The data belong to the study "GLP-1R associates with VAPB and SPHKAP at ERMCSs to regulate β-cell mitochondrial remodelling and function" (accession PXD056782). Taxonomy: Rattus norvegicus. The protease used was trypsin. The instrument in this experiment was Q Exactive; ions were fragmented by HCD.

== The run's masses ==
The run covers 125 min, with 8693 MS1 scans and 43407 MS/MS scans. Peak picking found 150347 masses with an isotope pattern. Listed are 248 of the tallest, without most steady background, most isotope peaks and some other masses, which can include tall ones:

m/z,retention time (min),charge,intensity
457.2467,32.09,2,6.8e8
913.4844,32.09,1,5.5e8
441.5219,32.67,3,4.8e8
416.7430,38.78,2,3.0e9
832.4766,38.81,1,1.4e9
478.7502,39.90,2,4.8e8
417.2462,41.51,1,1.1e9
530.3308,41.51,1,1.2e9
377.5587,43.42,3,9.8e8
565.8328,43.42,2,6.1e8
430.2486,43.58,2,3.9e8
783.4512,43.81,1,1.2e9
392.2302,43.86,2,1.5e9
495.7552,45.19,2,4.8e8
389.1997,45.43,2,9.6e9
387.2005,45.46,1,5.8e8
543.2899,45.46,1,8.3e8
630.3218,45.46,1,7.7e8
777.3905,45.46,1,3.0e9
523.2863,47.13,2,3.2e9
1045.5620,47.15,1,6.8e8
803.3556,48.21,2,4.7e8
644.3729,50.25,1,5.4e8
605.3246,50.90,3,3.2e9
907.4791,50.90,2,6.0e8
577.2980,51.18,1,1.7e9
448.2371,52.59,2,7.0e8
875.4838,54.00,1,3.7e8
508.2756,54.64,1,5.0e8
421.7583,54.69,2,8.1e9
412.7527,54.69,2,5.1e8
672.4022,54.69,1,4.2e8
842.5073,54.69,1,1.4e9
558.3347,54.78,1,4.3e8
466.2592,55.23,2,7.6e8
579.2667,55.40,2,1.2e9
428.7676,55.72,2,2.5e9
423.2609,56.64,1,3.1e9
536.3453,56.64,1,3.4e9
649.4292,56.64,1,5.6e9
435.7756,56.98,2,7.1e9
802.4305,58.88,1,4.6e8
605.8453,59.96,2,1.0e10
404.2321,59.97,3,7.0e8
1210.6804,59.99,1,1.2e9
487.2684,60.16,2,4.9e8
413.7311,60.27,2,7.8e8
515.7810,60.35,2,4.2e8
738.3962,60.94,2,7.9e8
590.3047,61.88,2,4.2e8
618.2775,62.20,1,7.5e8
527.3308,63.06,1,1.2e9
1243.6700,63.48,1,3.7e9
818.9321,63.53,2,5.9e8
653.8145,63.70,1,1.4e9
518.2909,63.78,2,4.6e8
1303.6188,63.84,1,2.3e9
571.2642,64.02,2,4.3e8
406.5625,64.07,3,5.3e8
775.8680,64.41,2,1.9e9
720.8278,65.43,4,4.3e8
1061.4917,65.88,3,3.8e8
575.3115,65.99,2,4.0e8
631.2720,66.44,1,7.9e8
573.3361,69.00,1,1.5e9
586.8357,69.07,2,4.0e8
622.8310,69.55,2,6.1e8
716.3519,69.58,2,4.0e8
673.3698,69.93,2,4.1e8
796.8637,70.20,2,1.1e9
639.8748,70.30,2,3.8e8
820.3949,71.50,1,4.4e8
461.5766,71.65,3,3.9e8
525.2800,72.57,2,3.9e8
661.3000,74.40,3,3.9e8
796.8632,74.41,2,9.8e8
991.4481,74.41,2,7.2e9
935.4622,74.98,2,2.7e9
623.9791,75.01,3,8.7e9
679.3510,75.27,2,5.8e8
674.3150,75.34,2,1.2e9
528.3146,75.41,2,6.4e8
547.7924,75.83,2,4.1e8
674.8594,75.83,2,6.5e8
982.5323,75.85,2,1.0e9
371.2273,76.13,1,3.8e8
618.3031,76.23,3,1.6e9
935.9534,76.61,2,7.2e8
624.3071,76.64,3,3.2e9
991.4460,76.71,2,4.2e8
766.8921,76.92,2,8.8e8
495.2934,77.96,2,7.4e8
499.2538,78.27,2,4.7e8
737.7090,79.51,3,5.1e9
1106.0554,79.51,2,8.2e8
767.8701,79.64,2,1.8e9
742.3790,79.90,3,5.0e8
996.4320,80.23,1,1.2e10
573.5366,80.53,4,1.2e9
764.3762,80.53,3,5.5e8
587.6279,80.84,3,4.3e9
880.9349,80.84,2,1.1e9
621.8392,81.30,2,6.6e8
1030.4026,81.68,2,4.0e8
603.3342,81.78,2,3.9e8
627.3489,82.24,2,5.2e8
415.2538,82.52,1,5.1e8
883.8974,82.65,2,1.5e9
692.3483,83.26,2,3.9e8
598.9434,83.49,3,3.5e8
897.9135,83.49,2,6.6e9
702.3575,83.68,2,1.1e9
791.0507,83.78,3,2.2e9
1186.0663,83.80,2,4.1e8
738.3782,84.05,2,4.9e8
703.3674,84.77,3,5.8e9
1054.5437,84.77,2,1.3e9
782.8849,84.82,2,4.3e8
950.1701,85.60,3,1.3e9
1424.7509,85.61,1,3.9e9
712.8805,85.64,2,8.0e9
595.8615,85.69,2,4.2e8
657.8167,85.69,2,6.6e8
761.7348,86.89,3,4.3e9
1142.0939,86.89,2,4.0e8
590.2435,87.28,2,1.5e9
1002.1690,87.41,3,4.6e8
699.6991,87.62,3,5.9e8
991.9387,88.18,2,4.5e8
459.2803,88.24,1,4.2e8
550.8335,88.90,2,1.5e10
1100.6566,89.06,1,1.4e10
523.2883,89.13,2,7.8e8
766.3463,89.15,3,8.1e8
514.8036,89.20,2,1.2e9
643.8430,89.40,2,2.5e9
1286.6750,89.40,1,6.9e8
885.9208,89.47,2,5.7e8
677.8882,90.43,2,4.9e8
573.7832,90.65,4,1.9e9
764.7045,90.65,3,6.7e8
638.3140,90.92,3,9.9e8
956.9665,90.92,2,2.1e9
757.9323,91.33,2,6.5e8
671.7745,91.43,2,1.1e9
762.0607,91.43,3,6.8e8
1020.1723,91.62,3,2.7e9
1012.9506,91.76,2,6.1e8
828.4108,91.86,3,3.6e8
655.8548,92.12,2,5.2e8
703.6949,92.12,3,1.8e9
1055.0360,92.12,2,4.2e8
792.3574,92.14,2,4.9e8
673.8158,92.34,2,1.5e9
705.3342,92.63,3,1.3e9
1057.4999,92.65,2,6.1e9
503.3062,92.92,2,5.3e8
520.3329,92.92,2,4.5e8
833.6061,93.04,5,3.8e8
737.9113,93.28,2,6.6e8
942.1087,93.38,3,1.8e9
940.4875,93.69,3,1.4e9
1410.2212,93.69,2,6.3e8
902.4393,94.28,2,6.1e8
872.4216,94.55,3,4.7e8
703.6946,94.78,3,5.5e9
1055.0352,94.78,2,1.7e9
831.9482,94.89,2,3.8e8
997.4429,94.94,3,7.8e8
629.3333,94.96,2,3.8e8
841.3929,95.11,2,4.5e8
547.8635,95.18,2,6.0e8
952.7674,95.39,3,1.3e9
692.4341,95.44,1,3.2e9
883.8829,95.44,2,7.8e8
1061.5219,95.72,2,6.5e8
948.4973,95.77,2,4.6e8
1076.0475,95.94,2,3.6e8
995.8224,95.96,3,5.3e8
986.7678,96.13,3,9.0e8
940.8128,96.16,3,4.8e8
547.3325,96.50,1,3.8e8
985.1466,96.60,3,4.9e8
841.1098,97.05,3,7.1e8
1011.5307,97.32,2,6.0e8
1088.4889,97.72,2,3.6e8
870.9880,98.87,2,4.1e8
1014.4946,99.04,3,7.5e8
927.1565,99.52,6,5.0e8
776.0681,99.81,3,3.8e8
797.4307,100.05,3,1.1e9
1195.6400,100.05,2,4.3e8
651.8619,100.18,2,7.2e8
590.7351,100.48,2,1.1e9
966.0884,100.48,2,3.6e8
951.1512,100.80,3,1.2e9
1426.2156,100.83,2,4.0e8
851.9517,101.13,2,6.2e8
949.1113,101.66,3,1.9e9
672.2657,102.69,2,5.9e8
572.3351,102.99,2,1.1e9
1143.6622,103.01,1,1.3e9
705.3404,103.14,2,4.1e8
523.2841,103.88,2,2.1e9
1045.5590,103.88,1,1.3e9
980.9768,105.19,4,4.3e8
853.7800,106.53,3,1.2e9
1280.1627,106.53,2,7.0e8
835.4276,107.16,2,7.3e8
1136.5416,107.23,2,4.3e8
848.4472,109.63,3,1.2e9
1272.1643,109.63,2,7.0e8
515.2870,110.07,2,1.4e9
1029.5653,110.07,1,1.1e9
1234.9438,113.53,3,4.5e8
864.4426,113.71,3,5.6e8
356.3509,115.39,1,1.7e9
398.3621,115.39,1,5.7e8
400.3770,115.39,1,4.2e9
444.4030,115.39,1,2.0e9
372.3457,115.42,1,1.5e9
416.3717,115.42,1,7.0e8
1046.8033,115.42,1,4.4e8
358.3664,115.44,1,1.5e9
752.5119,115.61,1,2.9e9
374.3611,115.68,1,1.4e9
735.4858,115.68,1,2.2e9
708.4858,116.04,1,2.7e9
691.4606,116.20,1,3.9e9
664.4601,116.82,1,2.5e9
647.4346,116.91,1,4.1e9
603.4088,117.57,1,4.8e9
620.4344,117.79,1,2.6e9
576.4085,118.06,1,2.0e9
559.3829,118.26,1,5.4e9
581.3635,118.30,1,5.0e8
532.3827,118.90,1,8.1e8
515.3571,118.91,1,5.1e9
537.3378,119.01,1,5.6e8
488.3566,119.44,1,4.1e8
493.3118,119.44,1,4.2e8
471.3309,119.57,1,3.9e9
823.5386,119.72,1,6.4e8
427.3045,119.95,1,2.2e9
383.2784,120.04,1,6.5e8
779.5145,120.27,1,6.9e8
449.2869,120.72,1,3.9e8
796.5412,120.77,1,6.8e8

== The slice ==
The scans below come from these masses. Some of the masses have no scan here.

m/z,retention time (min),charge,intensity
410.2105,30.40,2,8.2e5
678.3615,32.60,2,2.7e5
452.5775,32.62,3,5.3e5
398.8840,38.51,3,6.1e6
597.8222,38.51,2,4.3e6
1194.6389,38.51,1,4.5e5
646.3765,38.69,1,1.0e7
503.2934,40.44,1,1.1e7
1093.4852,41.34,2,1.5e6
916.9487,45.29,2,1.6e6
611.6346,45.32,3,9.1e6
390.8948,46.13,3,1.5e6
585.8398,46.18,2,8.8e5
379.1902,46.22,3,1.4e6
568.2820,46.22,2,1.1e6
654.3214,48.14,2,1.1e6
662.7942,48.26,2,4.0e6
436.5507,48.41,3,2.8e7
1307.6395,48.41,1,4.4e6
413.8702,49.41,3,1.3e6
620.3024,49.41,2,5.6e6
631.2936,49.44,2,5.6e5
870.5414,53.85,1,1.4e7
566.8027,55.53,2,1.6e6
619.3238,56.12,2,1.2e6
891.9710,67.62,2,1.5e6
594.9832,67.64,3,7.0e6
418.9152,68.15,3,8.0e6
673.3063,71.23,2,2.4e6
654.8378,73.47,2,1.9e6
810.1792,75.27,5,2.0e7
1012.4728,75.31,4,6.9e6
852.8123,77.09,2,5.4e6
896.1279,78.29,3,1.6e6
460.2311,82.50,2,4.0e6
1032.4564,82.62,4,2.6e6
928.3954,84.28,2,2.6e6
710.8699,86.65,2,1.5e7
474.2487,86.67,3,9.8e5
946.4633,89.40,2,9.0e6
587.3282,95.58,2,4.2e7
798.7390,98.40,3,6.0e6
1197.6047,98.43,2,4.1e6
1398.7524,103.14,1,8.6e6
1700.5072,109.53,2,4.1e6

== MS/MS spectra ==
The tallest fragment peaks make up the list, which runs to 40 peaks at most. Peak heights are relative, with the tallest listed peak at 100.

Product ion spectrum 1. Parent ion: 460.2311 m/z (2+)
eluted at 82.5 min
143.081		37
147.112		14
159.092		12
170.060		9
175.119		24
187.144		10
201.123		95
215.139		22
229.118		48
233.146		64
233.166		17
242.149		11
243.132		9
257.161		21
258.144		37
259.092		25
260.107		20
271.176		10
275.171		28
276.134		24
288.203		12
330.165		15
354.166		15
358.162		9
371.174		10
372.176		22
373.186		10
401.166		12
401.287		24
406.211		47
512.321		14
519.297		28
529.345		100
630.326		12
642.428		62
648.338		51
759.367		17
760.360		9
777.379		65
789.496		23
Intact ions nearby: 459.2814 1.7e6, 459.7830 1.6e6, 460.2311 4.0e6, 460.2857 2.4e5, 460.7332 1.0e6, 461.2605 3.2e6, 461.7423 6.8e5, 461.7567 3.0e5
Peptide call: [+43.0058]-VEEIMQK
Chance of being right: 90%
Identified fragments: y1 147.112, y2 275.171, y3 406.211, y4 519.297, y5 648.338, y6 777.379, b1 143.081, b3 401.166, y2-H2O 257.161, y2-NH3 258.144, y5-H2O 630.326, y6-H2O 759.367, y6-NH3 760.360, internal-EEI-H2O 354.166, internal-EEI 372.176, internal-IMQ 373.186

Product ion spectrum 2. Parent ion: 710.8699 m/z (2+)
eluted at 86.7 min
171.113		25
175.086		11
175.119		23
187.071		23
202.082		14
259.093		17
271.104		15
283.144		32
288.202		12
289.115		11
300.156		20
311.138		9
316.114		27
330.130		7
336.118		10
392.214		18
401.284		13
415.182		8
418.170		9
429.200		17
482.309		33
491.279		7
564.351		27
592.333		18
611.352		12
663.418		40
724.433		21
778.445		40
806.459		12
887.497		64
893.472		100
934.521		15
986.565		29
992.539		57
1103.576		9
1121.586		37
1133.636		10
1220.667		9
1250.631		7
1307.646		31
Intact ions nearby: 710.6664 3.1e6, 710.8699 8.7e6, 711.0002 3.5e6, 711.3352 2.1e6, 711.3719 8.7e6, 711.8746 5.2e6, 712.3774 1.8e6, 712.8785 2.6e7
Peptide call: LGEEVDDVYLIR
Chance of being right: 99%
Identified fragments: y1 175.119, y2 288.202, y3 401.284, y4 564.351, y5 663.418, y6 778.445, y7 893.472, y8 992.539, y9 1121.586, y10 1250.631, y11 1307.646, b2 171.113, b3 300.156, b4 429.200, y9-H2O 1103.576, internal-GE 187.071, internal-EE 259.093, internal-GEE 316.114, internal-VDD 330.130, internal-GEEV 415.182

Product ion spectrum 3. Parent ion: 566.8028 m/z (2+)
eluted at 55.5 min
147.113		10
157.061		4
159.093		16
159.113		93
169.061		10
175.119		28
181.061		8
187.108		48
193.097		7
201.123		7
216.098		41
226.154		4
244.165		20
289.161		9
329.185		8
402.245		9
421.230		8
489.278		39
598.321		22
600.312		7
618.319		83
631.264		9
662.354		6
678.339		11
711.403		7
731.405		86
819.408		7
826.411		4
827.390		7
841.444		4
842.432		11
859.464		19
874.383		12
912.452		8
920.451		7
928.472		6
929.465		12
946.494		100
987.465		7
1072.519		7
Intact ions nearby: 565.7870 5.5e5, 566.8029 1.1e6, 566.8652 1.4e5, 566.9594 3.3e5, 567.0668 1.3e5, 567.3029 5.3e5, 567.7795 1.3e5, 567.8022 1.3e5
Peptide call: SVSQLESLNR
Chance of being right: 99%
Identified fragments: y1 175.119, y2 289.161, y3 402.245, y4 489.278, y5 618.319, y6 731.405, y7 859.464, y8 946.494, b2 187.108, y5-H2O 600.312, y7-H2O 841.444, y7-NH3 842.432, y7-H2O^2 421.230, y8-NH3 929.465, a2 159.113, internal-SL 201.123, internal-SQ 216.098

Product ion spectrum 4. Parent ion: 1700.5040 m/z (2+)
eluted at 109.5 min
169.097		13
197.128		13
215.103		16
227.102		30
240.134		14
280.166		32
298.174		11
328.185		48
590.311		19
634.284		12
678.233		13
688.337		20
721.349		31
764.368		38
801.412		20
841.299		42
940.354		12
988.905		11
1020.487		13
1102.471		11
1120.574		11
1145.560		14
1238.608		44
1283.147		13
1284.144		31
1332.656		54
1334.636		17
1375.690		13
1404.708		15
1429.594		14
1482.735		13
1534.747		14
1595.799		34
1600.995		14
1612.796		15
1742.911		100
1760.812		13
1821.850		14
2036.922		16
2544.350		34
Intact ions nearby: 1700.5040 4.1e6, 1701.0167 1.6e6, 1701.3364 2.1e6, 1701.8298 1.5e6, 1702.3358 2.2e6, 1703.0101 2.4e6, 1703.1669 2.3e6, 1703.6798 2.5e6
Peptide call: no peptide assigned

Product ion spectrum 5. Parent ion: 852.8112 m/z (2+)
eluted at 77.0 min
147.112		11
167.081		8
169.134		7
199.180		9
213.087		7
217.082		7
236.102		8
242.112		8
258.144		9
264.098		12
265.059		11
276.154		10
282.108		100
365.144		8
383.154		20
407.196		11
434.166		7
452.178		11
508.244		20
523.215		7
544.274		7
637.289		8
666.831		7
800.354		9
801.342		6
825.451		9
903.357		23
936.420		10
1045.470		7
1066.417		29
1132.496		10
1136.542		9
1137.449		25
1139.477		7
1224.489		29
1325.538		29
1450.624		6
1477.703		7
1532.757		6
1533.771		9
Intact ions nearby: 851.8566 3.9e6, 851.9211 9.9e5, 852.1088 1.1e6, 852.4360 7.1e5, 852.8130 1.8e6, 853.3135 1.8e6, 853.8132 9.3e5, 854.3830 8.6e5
Peptide call: S[+79.9663]PDTSAYCYETMEK
Chance of being right: 95%
Identified fragments: y1 147.112, y2 276.154, y3 407.196, y4 508.244, y5 637.289, y6 800.354, y7 903.357, y7^2 452.178, y8 1066.417, y9 1137.449, y10 1224.489, y11 1325.538, b2 265.059, y2-H2O 258.144, b2-H3PO4 167.081, b3-H3PO4 282.108, b4-H3PO4 383.154, internal-PD 213.087, internal-DT 217.082

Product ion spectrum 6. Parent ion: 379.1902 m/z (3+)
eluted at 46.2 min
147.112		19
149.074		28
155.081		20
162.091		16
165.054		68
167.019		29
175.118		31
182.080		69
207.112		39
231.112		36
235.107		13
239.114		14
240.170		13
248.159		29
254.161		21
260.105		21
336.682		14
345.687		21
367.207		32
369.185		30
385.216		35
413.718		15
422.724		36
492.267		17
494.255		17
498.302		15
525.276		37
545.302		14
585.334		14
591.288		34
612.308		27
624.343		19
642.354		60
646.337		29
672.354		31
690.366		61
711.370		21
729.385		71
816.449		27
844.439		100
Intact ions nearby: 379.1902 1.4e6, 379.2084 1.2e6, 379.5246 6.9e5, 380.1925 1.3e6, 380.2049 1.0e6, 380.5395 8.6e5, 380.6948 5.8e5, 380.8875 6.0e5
Peptide call: MQFSGSLHTK
Chance of being right: 99%
Identified fragments: y1 147.112, y2 248.159, y3 385.216, y4 498.302, y5 585.334, y6 642.354, y7 729.385, b2 260.105, y3-H2O 367.207, y6-H2O 624.343, y7-H2O 711.370

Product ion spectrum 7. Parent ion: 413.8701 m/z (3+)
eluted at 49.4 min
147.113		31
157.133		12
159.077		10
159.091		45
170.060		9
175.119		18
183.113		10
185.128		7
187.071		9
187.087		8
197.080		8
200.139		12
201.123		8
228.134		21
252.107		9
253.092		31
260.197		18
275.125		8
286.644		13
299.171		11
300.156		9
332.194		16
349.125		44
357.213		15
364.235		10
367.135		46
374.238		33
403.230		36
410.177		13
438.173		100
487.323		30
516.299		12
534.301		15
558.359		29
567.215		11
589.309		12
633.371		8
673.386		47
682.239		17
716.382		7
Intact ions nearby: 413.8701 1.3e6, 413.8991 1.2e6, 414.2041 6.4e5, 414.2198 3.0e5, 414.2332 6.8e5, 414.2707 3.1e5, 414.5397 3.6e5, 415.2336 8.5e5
Peptide call: HDNAEDALNLK
Chance of being right: 99%
Identified fragments: y1 147.113, y2 260.197, y3 374.238, y4 487.323, y5 558.359, y6 673.386, b2 253.092, b3 367.135, b4 438.173, b5 567.215, b6 682.239, y3-NH3 357.213, b3-H2O 349.125, a4 410.177, internal-AL-CO 157.133, internal-DA-CO 159.077, internal-AL 185.128, internal-DA 187.071, internal-LN-CO 200.139, internal-LN 228.134, internal-ALN 299.171, internal-DAL 300.156

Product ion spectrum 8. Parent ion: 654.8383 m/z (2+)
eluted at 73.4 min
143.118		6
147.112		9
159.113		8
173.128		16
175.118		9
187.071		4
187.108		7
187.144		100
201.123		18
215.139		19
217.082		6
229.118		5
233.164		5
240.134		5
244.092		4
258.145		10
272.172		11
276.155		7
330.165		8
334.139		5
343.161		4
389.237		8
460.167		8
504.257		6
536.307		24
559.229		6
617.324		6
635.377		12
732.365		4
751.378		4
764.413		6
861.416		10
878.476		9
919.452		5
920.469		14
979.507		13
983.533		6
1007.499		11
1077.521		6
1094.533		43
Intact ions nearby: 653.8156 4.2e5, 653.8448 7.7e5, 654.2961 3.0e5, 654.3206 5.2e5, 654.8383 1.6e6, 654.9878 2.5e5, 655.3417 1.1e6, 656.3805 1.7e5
Peptide call: TLDTNEVFLEK
Chance of being right: 99%
Identified fragments: y1 147.112, y2 276.155, y3 389.237, y4 536.307, y5 635.377, y6 764.413, y8 979.507, y9 1094.533, b2 215.139, b3 330.165, y2-H2O 258.145, a2 187.144, internal-LD-CO 201.123, internal-DT 217.082, internal-LD 229.118, internal-NE 244.092, internal-NEV 343.161, internal-DTNE 460.167

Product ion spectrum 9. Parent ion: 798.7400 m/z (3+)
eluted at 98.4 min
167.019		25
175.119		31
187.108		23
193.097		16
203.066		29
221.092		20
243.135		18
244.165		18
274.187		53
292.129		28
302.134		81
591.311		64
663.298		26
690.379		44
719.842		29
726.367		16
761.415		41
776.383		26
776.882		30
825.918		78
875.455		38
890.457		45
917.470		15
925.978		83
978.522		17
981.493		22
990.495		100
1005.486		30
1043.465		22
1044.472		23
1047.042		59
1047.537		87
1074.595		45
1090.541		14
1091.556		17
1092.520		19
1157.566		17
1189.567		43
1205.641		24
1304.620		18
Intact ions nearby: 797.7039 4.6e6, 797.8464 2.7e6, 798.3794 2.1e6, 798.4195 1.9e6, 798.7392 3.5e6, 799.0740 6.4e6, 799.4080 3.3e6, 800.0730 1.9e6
Peptide call: none found

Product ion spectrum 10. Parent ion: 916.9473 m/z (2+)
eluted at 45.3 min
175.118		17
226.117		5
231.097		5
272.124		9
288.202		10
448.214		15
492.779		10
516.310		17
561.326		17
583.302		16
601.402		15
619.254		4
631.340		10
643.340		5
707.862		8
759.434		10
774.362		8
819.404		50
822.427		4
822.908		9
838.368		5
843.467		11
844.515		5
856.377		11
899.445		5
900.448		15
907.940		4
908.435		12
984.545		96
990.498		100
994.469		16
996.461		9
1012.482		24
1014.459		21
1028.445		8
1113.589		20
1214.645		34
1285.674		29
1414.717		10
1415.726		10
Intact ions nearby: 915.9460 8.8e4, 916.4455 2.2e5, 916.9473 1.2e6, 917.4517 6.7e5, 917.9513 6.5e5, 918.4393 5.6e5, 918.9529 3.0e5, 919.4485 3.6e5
Peptide call: TSTEEATEPQKDEVLR
Chance of being right: 99%
Identified fragments: y1 175.118, y2 288.202, y4 516.310, y5 631.340, y6 759.434, y8 984.545, y8^2 492.779, y9 1113.589, y10 1214.645, y11 1285.674, y11^2 643.340, y12 1414.717, y12^2 707.862, y14^2 822.908, b6 619.254, b3-H2O 272.124, prec-H2O^2 907.940, prec-NH3^2 908.435, internal-PQ 226.117, internal-TE 231.097, y12 13C 1415.726

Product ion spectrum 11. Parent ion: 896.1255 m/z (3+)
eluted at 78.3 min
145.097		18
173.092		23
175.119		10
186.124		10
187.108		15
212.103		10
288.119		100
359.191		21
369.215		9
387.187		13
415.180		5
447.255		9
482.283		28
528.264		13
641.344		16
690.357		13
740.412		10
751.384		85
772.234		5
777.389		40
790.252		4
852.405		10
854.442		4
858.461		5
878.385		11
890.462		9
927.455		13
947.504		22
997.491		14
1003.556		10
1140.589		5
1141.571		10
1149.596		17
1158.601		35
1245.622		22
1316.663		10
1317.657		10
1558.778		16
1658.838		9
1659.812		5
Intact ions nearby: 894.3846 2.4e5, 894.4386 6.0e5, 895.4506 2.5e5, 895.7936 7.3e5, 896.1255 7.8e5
Peptide call: TADVPTSELLVNQASPNPVPGDGLHR via the M+2 peak
Chance of being right: 90%
Identified fragments: y1 175.119, y4 482.283, y7 751.384, y9 947.504, y11 1158.601, y12 1245.622, y13 1316.663, y15 1558.778, y22^2 1149.596, b2 173.092, b3 288.119, b4 387.187, y11-H2O 1140.589, y11-NH3 1141.571, a2 145.097, a4 359.191, internal-PN 212.103, internal-PTSE 415.180, internal-PTSEL 528.264, y13 13C 1317.657

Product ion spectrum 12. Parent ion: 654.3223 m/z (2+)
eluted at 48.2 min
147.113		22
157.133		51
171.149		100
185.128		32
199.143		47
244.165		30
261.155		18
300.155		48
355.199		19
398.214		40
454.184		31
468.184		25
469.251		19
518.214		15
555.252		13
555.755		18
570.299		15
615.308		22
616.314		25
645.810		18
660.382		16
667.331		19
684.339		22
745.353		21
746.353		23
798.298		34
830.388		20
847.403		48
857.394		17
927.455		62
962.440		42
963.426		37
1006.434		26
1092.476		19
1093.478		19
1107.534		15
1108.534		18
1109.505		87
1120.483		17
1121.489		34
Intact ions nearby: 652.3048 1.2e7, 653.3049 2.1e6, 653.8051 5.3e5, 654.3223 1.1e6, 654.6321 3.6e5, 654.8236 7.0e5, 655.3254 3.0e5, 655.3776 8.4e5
Peptide call: VVFDYNTAHNK
Chance of being right: 99%
Identified fragments: y1 147.113, y2 261.155, y3 398.214, y4 469.251, y5 570.299, y6 684.339, y7 847.403, y8 962.440, y9 1109.505, y9^2 555.252, b2 199.143, y9-NH3 1092.476, a2 171.149, prec-NH3^2 645.810, y9-NH3 13C 1093.478

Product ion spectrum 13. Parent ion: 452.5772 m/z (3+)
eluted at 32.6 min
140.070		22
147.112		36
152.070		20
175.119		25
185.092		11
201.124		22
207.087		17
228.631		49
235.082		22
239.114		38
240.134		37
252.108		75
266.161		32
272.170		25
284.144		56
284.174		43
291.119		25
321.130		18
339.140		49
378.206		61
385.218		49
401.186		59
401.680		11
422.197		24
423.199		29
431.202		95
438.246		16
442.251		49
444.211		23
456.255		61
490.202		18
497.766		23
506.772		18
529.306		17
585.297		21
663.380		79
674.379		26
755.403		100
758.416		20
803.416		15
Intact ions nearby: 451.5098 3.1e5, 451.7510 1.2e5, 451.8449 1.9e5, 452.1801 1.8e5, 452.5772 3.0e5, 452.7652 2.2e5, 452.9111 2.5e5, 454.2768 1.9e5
Peptide call: ETIEKPEEKPR
Chance of being right: 99%
Identified fragments: y1 175.119, y2 272.170, y4 529.306, y6 755.403, y6^2 378.206, y7^2 442.251, y8^2 506.772, y8-H2O^2 497.766

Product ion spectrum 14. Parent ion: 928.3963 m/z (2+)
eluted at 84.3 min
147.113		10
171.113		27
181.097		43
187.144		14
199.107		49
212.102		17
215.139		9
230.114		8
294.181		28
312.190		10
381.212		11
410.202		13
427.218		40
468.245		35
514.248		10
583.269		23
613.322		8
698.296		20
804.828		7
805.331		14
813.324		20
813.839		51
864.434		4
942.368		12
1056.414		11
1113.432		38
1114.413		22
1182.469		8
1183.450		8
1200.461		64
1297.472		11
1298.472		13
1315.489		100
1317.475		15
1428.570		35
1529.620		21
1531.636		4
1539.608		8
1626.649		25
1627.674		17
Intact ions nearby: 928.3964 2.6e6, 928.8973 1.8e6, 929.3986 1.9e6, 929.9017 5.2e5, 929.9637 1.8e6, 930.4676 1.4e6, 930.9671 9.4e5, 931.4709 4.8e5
Peptide call: no confident match

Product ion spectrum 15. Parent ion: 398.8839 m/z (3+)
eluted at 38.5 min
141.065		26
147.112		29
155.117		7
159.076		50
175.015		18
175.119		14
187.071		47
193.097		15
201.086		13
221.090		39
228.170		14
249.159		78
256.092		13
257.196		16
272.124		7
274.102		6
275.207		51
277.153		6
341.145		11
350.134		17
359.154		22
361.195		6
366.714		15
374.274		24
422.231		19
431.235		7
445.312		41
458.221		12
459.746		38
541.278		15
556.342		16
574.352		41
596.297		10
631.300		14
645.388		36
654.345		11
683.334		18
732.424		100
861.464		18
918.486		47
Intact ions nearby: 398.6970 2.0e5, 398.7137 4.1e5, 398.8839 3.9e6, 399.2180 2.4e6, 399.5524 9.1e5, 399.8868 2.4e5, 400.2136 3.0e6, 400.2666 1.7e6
Peptide call: IYGESAEAVKK
Chance of being right: 99%
Identified fragments: y1 147.112, y2 275.207, y3 374.274, y4 445.312, y5 574.352, y6 645.388, y7 732.424, y7^2 366.714, y8 861.464, y8^2 431.235, y9 918.486, y9^2 459.746, y10^2 541.278, b2 277.153, y2-H2O 257.196, y5-H2O 556.342, y8-H2O^2 422.231, a2 249.159, internal-SA-H2O 141.065, internal-SA 159.076, internal-GE 187.071, internal-YG-CO 193.097, internal-AE 201.086, internal-YG 221.090, internal-VK 228.170, internal-GES-H2O 256.092, internal-AEA 272.124, internal-GES 274.102, internal-YGE 350.134, internal-SAEA 359.154

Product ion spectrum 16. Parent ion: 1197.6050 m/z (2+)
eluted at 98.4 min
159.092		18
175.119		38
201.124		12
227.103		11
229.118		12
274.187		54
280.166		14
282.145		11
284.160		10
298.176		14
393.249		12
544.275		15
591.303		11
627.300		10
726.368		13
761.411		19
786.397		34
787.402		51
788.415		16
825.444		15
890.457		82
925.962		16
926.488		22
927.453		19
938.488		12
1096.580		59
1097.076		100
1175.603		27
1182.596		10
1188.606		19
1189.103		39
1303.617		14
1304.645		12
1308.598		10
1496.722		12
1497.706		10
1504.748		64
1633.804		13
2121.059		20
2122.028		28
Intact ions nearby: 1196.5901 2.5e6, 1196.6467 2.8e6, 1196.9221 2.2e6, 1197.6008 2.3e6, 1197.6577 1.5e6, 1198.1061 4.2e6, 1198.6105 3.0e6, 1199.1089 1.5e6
Peptide call: unknown

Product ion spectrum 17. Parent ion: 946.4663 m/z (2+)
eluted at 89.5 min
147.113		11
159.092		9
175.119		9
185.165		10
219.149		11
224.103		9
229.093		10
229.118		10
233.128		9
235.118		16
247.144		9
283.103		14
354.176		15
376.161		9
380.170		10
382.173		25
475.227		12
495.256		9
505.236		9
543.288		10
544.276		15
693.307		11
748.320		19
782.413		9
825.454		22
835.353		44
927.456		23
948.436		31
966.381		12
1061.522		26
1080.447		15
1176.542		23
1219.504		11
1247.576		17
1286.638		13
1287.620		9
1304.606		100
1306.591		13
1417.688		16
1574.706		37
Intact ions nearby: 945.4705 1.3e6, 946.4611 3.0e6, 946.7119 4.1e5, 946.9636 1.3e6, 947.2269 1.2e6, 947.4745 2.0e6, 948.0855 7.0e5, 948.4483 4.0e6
Peptide call: VFNNIGADLLSGGESENR
Chance of being right: 90%
Identified fragments: y1 175.119, y4 505.236, y7 748.320, y8 835.353, y9 948.436, y10 1061.522, y11 1176.542, y12 1247.576, y13 1304.606, y14 1417.688, b2 247.144, b4 475.227, b9-NH3 927.456, a2 219.149, internal-NN 229.093, internal-DL 229.118, internal-FNN 376.161

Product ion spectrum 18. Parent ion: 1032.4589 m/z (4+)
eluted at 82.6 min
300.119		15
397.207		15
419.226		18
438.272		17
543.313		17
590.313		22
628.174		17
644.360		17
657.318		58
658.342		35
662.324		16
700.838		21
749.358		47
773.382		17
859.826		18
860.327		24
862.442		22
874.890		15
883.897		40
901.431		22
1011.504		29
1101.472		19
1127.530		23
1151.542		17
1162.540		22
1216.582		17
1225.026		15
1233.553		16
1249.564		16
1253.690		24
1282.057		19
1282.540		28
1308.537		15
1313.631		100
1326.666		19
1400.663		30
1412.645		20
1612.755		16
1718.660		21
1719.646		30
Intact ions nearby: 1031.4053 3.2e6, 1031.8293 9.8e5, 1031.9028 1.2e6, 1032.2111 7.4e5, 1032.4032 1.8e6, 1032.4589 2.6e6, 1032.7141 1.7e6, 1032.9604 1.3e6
Peptide call: QS[+79.9663]PDHPTVGAGMLHITENGPTEVDYSPSDIQDSSLSHK
Chance of being right: 55%
Identified fragments: y6 658.342, y7 773.382, y8 901.431, y11 1216.582, y12 1313.631, y12^2 657.318, y13 1400.663, y13^2 700.838, b23^2 1225.026, b24^2 1282.540, b5-NH3 628.174, b24-H3PO4^2 1233.553, internal-PSD 300.119

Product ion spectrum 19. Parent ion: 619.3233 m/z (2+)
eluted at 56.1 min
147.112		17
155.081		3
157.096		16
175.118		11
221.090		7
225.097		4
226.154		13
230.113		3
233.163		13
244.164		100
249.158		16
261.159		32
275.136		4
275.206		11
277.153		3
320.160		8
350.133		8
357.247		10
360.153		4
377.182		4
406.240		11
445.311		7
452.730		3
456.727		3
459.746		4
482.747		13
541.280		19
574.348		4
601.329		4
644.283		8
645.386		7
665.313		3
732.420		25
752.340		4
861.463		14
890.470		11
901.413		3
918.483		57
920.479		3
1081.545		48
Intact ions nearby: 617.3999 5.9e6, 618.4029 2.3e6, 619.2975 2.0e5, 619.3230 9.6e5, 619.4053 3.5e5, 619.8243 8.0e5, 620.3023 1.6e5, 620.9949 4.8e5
Compared with scan 15, this peptide measures about 43.00 Da heavier. Shared peaks include that scan's y4, y5, y6, y7, y8, y9, y9^2 and y10^2. Moved by the same mass: scan 15's b2 to 320.160.
Peptide call: [+43.0058]-IYGESAEAVKK
Chance of being right: 85%
Identified fragments: y1 147.112, y2 275.206, y4 445.311, y5 574.348, y6 645.386, y7 732.420, y8 861.463, y9 918.483, y9^2 459.746, y10 1081.545, y10^2 541.280, b1 157.096, b2 320.160, b3 377.182, y3-NH3 357.247, internal-YG 221.090, internal-YGE 350.133

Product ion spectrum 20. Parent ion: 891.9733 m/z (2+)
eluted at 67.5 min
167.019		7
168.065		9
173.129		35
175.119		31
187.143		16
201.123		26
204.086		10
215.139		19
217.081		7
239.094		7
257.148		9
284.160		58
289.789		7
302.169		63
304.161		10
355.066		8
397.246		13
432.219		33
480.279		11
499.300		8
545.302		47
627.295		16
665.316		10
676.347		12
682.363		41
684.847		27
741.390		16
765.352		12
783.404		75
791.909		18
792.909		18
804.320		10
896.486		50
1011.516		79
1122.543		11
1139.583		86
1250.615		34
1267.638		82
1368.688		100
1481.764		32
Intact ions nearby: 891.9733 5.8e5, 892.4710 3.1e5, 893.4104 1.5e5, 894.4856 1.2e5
Peptide call: SLTLTQQDITHLQER
Chance of being right: 99%
Identified fragments: y1 175.119, y2 304.161, y3 432.219, y4 545.302, y5 682.363, y6 783.404, y7 896.486, y8 1011.516, y9 1139.583, y10 1267.638, y11 1368.688, y11^2 684.847, y12 1481.764, y12^2 741.390, y13^2 791.909, b2 201.123, b3 302.169, y9-NH3 1122.543, y10-NH3 1250.615, b3-H2O 284.160, b4-H2O 397.246, a2 173.129, internal-LT-CO 187.143, internal-LT 215.139

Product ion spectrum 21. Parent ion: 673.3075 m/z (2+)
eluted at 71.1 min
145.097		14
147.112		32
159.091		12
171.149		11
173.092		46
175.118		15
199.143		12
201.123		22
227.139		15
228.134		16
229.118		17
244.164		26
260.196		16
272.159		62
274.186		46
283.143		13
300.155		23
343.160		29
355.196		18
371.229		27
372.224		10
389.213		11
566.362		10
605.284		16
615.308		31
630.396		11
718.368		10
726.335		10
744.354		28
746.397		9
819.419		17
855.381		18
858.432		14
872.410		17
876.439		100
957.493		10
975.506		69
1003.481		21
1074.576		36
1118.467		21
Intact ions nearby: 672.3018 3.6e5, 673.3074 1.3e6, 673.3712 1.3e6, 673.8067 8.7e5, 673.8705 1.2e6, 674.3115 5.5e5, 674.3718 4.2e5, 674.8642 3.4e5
Peptide call: [+43.0058]-ALDMQEGADQPK
Chance of being right: 85%
Identified fragments: y1 147.112, y2 244.164, y3 372.224, y6 615.308, y7 744.354, y8 872.410, y10 1118.467, b2 228.134, b3 343.160, y2-NH3 227.139, y3-NH3 355.196, y7-H2O 726.335, y8-NH3 855.381

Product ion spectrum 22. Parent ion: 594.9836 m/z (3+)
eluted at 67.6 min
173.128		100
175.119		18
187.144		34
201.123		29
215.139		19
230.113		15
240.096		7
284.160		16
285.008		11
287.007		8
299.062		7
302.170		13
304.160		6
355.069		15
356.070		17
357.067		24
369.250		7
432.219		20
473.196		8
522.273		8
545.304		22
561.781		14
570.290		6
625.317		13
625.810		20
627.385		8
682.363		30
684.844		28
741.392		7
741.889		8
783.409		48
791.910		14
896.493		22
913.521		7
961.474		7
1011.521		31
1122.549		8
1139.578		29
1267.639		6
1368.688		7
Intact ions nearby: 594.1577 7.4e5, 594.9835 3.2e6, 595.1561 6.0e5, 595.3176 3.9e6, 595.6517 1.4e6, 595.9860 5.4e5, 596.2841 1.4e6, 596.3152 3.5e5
The same neutral mass as scan 20, in a different charge state and at about the same time. The peaks in common include that scan's y7, y8, y9, y10, y11, y11^2, y12^2 and y13^2.
Peptide call: SLTLTQQDITHLQER
Chance of being right: 99%
Identified fragments: y1 175.119, y2 304.160, y3 432.219, y4 545.304, y5 682.363, y6 783.409, y7 896.493, y8 1011.521, y9 1139.578, y9^2 570.290, y10 1267.639, y11 1368.688, y11^2 684.844, y12^2 741.392, y13^2 791.910, b2 201.123, b3 302.170, y9-NH3 1122.549, y9-NH3^2 561.781, y10-H2O^2 625.317, y10-NH3^2 625.810, b3-H2O 284.160, a2 173.128, internal-LT-CO 187.144, internal-LT 215.139, internal-TQ 230.113, internal-TQQD 473.196, y12^2 13C 741.889

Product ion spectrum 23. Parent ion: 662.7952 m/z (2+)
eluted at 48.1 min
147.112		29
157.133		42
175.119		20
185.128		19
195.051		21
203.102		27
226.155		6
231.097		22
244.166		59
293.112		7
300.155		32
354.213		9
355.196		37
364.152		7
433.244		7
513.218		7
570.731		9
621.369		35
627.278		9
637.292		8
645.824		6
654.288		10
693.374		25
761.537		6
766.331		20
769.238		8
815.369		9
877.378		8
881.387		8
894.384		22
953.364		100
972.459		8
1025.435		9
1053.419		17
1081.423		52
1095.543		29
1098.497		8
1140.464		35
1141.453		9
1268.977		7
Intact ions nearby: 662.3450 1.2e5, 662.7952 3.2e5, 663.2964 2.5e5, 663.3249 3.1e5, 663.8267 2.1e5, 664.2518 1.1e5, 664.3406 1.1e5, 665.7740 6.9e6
Peptide call: ALDMQEGADQPK plus a sodium ion in place of a proton (+21.982 Da), site not determined
Chance of being right: 90%
Identified fragments: y1 147.112, y2 244.166, y6 637.292, y7 766.331, y8 894.384, y9 1025.435, y9^2 513.218, y10 1140.464, y10^2 570.731, y11^2 627.278, b2 185.128, b3 300.155, b9 953.364, b10 1081.423, y2-H2O 226.155, y3-H2O 354.213, y3-NH3 355.196, y8-NH3 877.378, a2 157.133, prec-NH3^2 654.288

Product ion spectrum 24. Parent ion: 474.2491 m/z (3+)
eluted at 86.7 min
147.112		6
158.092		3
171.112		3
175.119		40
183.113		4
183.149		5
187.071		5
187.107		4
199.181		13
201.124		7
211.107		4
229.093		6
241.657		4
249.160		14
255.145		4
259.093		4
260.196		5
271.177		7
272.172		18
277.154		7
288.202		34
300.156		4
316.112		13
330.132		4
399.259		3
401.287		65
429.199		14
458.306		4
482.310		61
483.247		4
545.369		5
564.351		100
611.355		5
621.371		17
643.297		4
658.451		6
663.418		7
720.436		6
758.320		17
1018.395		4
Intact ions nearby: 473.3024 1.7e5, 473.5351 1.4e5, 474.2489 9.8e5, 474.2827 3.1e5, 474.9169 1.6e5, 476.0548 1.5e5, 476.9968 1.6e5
Same neutral mass as scan 2, at another charge and at about the same time. The peaks in common include scan 2's b2, b3, b4, y1, y2, y3, y4 and y5.
Peptide call: LGEEVDDVYLIR
Chance of being right: 99%
Identified fragments: y1 175.119, y2 288.202, y3 401.287, y4 564.351, y5 663.418, b2 171.112, b3 300.156, b4 429.199, b6 643.297, b7 758.320, y1-NH3 158.092, y2-NH3 271.177, internal-GE 187.071, internal-YL-CO 249.160, internal-EE 259.093, internal-YL 277.154, internal-GEE 316.112, internal-VDD 330.132

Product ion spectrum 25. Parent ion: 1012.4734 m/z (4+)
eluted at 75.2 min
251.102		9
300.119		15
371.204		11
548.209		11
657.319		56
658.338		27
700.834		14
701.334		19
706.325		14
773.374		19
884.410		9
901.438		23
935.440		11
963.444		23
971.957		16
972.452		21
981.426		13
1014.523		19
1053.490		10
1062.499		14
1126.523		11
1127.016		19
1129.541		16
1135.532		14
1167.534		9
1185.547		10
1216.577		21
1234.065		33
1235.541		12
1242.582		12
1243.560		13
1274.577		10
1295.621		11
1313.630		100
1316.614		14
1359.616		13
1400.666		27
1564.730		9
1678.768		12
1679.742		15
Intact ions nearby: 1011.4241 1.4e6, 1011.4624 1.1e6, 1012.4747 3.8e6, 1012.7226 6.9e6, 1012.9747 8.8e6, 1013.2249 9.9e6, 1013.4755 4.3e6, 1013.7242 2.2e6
Peptide call: QSPDHPTVGAGMLHITENGPTEVDYSPSDIQDSSLSHK
Chance of being right: 90%
Identified fragments: y3 371.204, y7 773.374, y8 901.438, y9 1014.523, y10 1129.541, y11 1216.577, y12 1313.630, y12^2 657.319, y13 1400.666, y13^2 700.834, y15 1678.768, y29^2 1564.730, y30^3 1062.499, b19^2 971.957, b22^2 1135.532, b24^2 1242.582, y8-NH3 884.410, y12-H2O 1295.621, b5-NH3 548.209, b10-H2O 972.452, b13-NH3 1274.577, b14-NH3^2 706.325, b19-NH3^2 963.444, b22-H2O^2 1126.523, b22-NH3^2 1127.016, b24-NH3^2 1234.065, internal-YS 251.102, internal-SPD 300.119, y13^2 13C 701.334

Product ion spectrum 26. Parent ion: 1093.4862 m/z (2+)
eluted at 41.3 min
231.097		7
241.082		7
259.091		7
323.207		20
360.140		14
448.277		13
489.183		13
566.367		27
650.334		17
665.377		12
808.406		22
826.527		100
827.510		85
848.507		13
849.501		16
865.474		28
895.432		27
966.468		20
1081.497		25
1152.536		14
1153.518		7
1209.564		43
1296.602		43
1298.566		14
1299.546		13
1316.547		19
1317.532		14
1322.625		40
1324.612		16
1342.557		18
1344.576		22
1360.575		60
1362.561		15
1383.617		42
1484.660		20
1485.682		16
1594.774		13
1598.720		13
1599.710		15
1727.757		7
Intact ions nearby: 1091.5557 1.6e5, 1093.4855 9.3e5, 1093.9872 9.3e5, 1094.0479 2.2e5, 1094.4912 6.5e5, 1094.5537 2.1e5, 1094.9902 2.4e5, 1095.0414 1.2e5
Peptide call: VTEEENTSSGADASSASDTTVK
Chance of being right: 99%
Identified fragments: y4 448.277, y6 650.334, y8 808.406, y9 895.432, y10 966.468, y11 1081.497, y12 1152.536, y13 1209.564, y14 1296.602, y15 1383.617, y16 1484.660, y17 1598.720, y18 1727.757, b14-H2O 1360.575, internal-TEE 360.140, internal-TEEE 489.183, y17 13C 1599.710

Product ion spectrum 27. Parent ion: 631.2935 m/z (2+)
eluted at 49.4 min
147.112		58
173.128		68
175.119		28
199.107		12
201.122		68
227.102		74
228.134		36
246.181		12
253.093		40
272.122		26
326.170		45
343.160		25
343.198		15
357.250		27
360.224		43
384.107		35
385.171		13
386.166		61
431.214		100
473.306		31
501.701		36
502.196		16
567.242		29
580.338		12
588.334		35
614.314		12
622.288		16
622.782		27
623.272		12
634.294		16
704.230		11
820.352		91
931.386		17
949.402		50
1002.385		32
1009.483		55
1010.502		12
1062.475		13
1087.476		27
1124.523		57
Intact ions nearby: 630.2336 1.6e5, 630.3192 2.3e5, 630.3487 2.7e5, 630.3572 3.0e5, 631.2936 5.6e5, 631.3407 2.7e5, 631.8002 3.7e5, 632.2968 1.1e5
Compared with scan 7, the neutral mass is about 21.98 Da heavier. Recurring here: that scan's b2 and y1. Shifted by that mass: scan 7's b6 to 704.230.
Peptide call: HDNAEDALNLK and a sodium ion in place of a proton (+21.982 Da), position not fixed by the fragments
Chance of being right: 90%
Identified fragments: y1 147.112, y9 1009.483, y10 1124.523, b2 253.093, b6 704.230, b9 1002.385, b9^2 501.701, prec-H2O^2 622.288, prec-NH3^2 622.782

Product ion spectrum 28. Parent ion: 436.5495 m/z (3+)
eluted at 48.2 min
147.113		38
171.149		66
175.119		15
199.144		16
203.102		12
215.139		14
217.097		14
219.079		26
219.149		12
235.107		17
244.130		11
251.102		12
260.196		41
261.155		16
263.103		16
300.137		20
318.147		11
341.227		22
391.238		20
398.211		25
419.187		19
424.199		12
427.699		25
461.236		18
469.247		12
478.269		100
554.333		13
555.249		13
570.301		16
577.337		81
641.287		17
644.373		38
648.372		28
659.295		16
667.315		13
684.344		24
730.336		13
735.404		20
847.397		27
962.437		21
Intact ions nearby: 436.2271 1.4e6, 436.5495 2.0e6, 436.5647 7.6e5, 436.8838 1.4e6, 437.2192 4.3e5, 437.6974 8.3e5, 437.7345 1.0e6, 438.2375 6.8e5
The same neutral mass as scan 12, at another charge and at about the same time. Recurring here: that scan's y2, y3, y4, y5, y6, y7, y8 and y9^2.
Peptide call: VVFDYNTAHNK
Chance of being right: 99%
Identified fragments: y1 147.113, y2 261.155, y3 398.211, y4 469.247, y5 570.301, y6 684.344, y7 847.397, y7^2 424.199, y8 962.437, y9^2 555.249, b2 199.144, b4 461.236, y2-NH3 244.130, y6-NH3 667.315, a2 171.149
Likely also present: AKDEQSAVSMLK [z=3] - y2 260.196, y3 391.238, y4 478.269, y5 577.337, y6 648.372, b6 659.295, b7 730.336, y7 735.404

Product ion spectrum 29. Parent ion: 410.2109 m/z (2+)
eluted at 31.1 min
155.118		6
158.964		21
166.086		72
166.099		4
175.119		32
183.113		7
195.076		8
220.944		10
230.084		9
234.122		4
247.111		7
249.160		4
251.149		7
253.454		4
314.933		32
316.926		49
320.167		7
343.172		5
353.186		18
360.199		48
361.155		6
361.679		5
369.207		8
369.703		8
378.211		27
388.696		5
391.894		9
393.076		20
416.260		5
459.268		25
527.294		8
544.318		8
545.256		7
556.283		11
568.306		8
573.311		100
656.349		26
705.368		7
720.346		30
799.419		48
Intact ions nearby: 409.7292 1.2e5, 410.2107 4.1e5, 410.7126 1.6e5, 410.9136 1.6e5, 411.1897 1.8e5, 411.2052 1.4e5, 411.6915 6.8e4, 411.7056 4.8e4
Peptide call: VM[+15.9949]NVGQR
Chance of being right: 99%
Identified fragments: y1 175.119, y3 360.199, y4 459.268, y5 573.311, y6 720.346, b2 247.111, b3 361.155, y3-NH3 343.172, y5-NH3 556.283, y6-CH4SO 656.349, b2-CH4SO 183.113, prec-CH4SO^2 378.211

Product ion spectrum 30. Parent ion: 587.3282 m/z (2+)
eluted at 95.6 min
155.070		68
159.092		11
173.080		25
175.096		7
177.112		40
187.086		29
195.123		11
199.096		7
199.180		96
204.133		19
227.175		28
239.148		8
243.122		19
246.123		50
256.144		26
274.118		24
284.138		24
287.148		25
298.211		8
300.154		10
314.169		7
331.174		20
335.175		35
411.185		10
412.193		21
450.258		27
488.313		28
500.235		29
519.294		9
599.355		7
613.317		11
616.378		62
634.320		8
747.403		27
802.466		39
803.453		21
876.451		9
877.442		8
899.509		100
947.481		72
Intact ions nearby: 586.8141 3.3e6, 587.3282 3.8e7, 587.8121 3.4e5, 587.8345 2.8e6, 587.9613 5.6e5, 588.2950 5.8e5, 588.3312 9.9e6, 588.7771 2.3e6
Peptide call: LLAELDAIMGK
Chance of being right: 90%
Identified fragments: y2 204.133, y3 335.175, y5 519.294, y6 634.320, y7 747.403, y8 876.451, y9 947.481, b2 227.175, b3 298.211, a2 199.180, internal-LDA 300.154, internal-LAE 314.169

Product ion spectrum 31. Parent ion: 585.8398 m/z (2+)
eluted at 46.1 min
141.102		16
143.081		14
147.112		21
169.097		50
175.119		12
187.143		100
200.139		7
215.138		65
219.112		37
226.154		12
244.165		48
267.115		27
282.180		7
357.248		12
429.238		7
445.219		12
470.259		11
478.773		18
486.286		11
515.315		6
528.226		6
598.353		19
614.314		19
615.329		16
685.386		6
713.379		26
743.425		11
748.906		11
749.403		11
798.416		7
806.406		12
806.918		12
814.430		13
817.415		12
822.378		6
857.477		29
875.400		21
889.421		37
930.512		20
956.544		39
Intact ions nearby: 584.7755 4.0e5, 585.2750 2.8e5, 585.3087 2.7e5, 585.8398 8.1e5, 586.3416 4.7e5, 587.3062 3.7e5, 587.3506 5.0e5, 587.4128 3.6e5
Peptide call: TLVNKEELPK
Chance of being right: 99%
Identified fragments: y1 147.112, y2 244.165, y3 357.248, y4 486.286, y5 615.329, y6 743.425, y7 857.477, y7^2 429.238, y8 956.544, y8^2 478.773, b2 215.138, b6 685.386, b7 814.430, y2-H2O 226.154, y8-NH3^2 470.259, a2 187.143

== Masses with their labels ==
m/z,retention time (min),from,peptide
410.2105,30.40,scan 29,VM[+15.9949]NVGQR
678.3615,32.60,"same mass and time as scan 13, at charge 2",ETIEKPEEKPR
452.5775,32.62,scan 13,ETIEKPEEKPR
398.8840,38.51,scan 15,IYGESAEAVKK
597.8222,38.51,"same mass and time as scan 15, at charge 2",IYGESAEAVKK
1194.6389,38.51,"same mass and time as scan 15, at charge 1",IYGESAEAVKK
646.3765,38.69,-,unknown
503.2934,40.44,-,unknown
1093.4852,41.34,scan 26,VTEEENTSSGADASSASDTTVK
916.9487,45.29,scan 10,TSTEEATEPQKDEVLR
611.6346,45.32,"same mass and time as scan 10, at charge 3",TSTEEATEPQKDEVLR
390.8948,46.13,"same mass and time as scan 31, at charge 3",TLVNKEELPK
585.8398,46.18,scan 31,TLVNKEELPK
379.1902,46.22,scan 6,MQFSGSLHTK
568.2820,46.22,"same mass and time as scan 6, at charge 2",MQFSGSLHTK
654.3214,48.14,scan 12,VVFDYNTAHNK
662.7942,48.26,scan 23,ALDMQEGADQPK with a sodium ion in place of a proton (+21.982 Da) (unlocalised)
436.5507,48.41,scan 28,VVFDYNTAHNK
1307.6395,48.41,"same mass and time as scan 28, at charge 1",VVFDYNTAHNK
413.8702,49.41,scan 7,HDNAEDALNLK
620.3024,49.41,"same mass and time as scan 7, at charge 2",HDNAEDALNLK
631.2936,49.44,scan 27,HDNAEDALNLK with a sodium ion in place of a proton (+21.982 Da); the site is not settled
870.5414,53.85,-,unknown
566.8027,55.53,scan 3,SVSQLESLNR
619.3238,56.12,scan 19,[+43.0058]-IYGESAEAVKK
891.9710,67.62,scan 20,SLTLTQQDITHLQER
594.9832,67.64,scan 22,SLTLTQQDITHLQER
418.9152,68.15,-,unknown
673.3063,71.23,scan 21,[+43.0058]-ALDMQEGADQPK
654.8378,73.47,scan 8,TLDTNEVFLEK
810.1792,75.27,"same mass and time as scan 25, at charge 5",QSPDHPTVGAGMLHITENGPTEVDYSPSDIQDSSLSHK
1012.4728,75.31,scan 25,QSPDHPTVGAGMLHITENGPTEVDYSPSDIQDSSLSHK
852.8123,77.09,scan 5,S[+79.9663]PDTSAYCYETMEK
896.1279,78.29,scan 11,TADVPTSELLVNQASPNPVPGDGLHR via the M+2 peak
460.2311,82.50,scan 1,[+43.0058]-VEEIMQK
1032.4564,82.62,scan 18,QS[+79.9663]PDHPTVGAGMLHITENGPTEVDYSPSDIQDSSLSHK (uncertain)
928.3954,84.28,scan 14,unknown
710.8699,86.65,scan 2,LGEEVDDVYLIR
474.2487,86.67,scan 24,LGEEVDDVYLIR
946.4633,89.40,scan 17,VFNNIGADLLSGGESENR
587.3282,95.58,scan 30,LLAELDAIMGK
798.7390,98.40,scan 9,unknown
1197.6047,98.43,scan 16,unknown
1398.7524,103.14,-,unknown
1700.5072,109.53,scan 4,unknown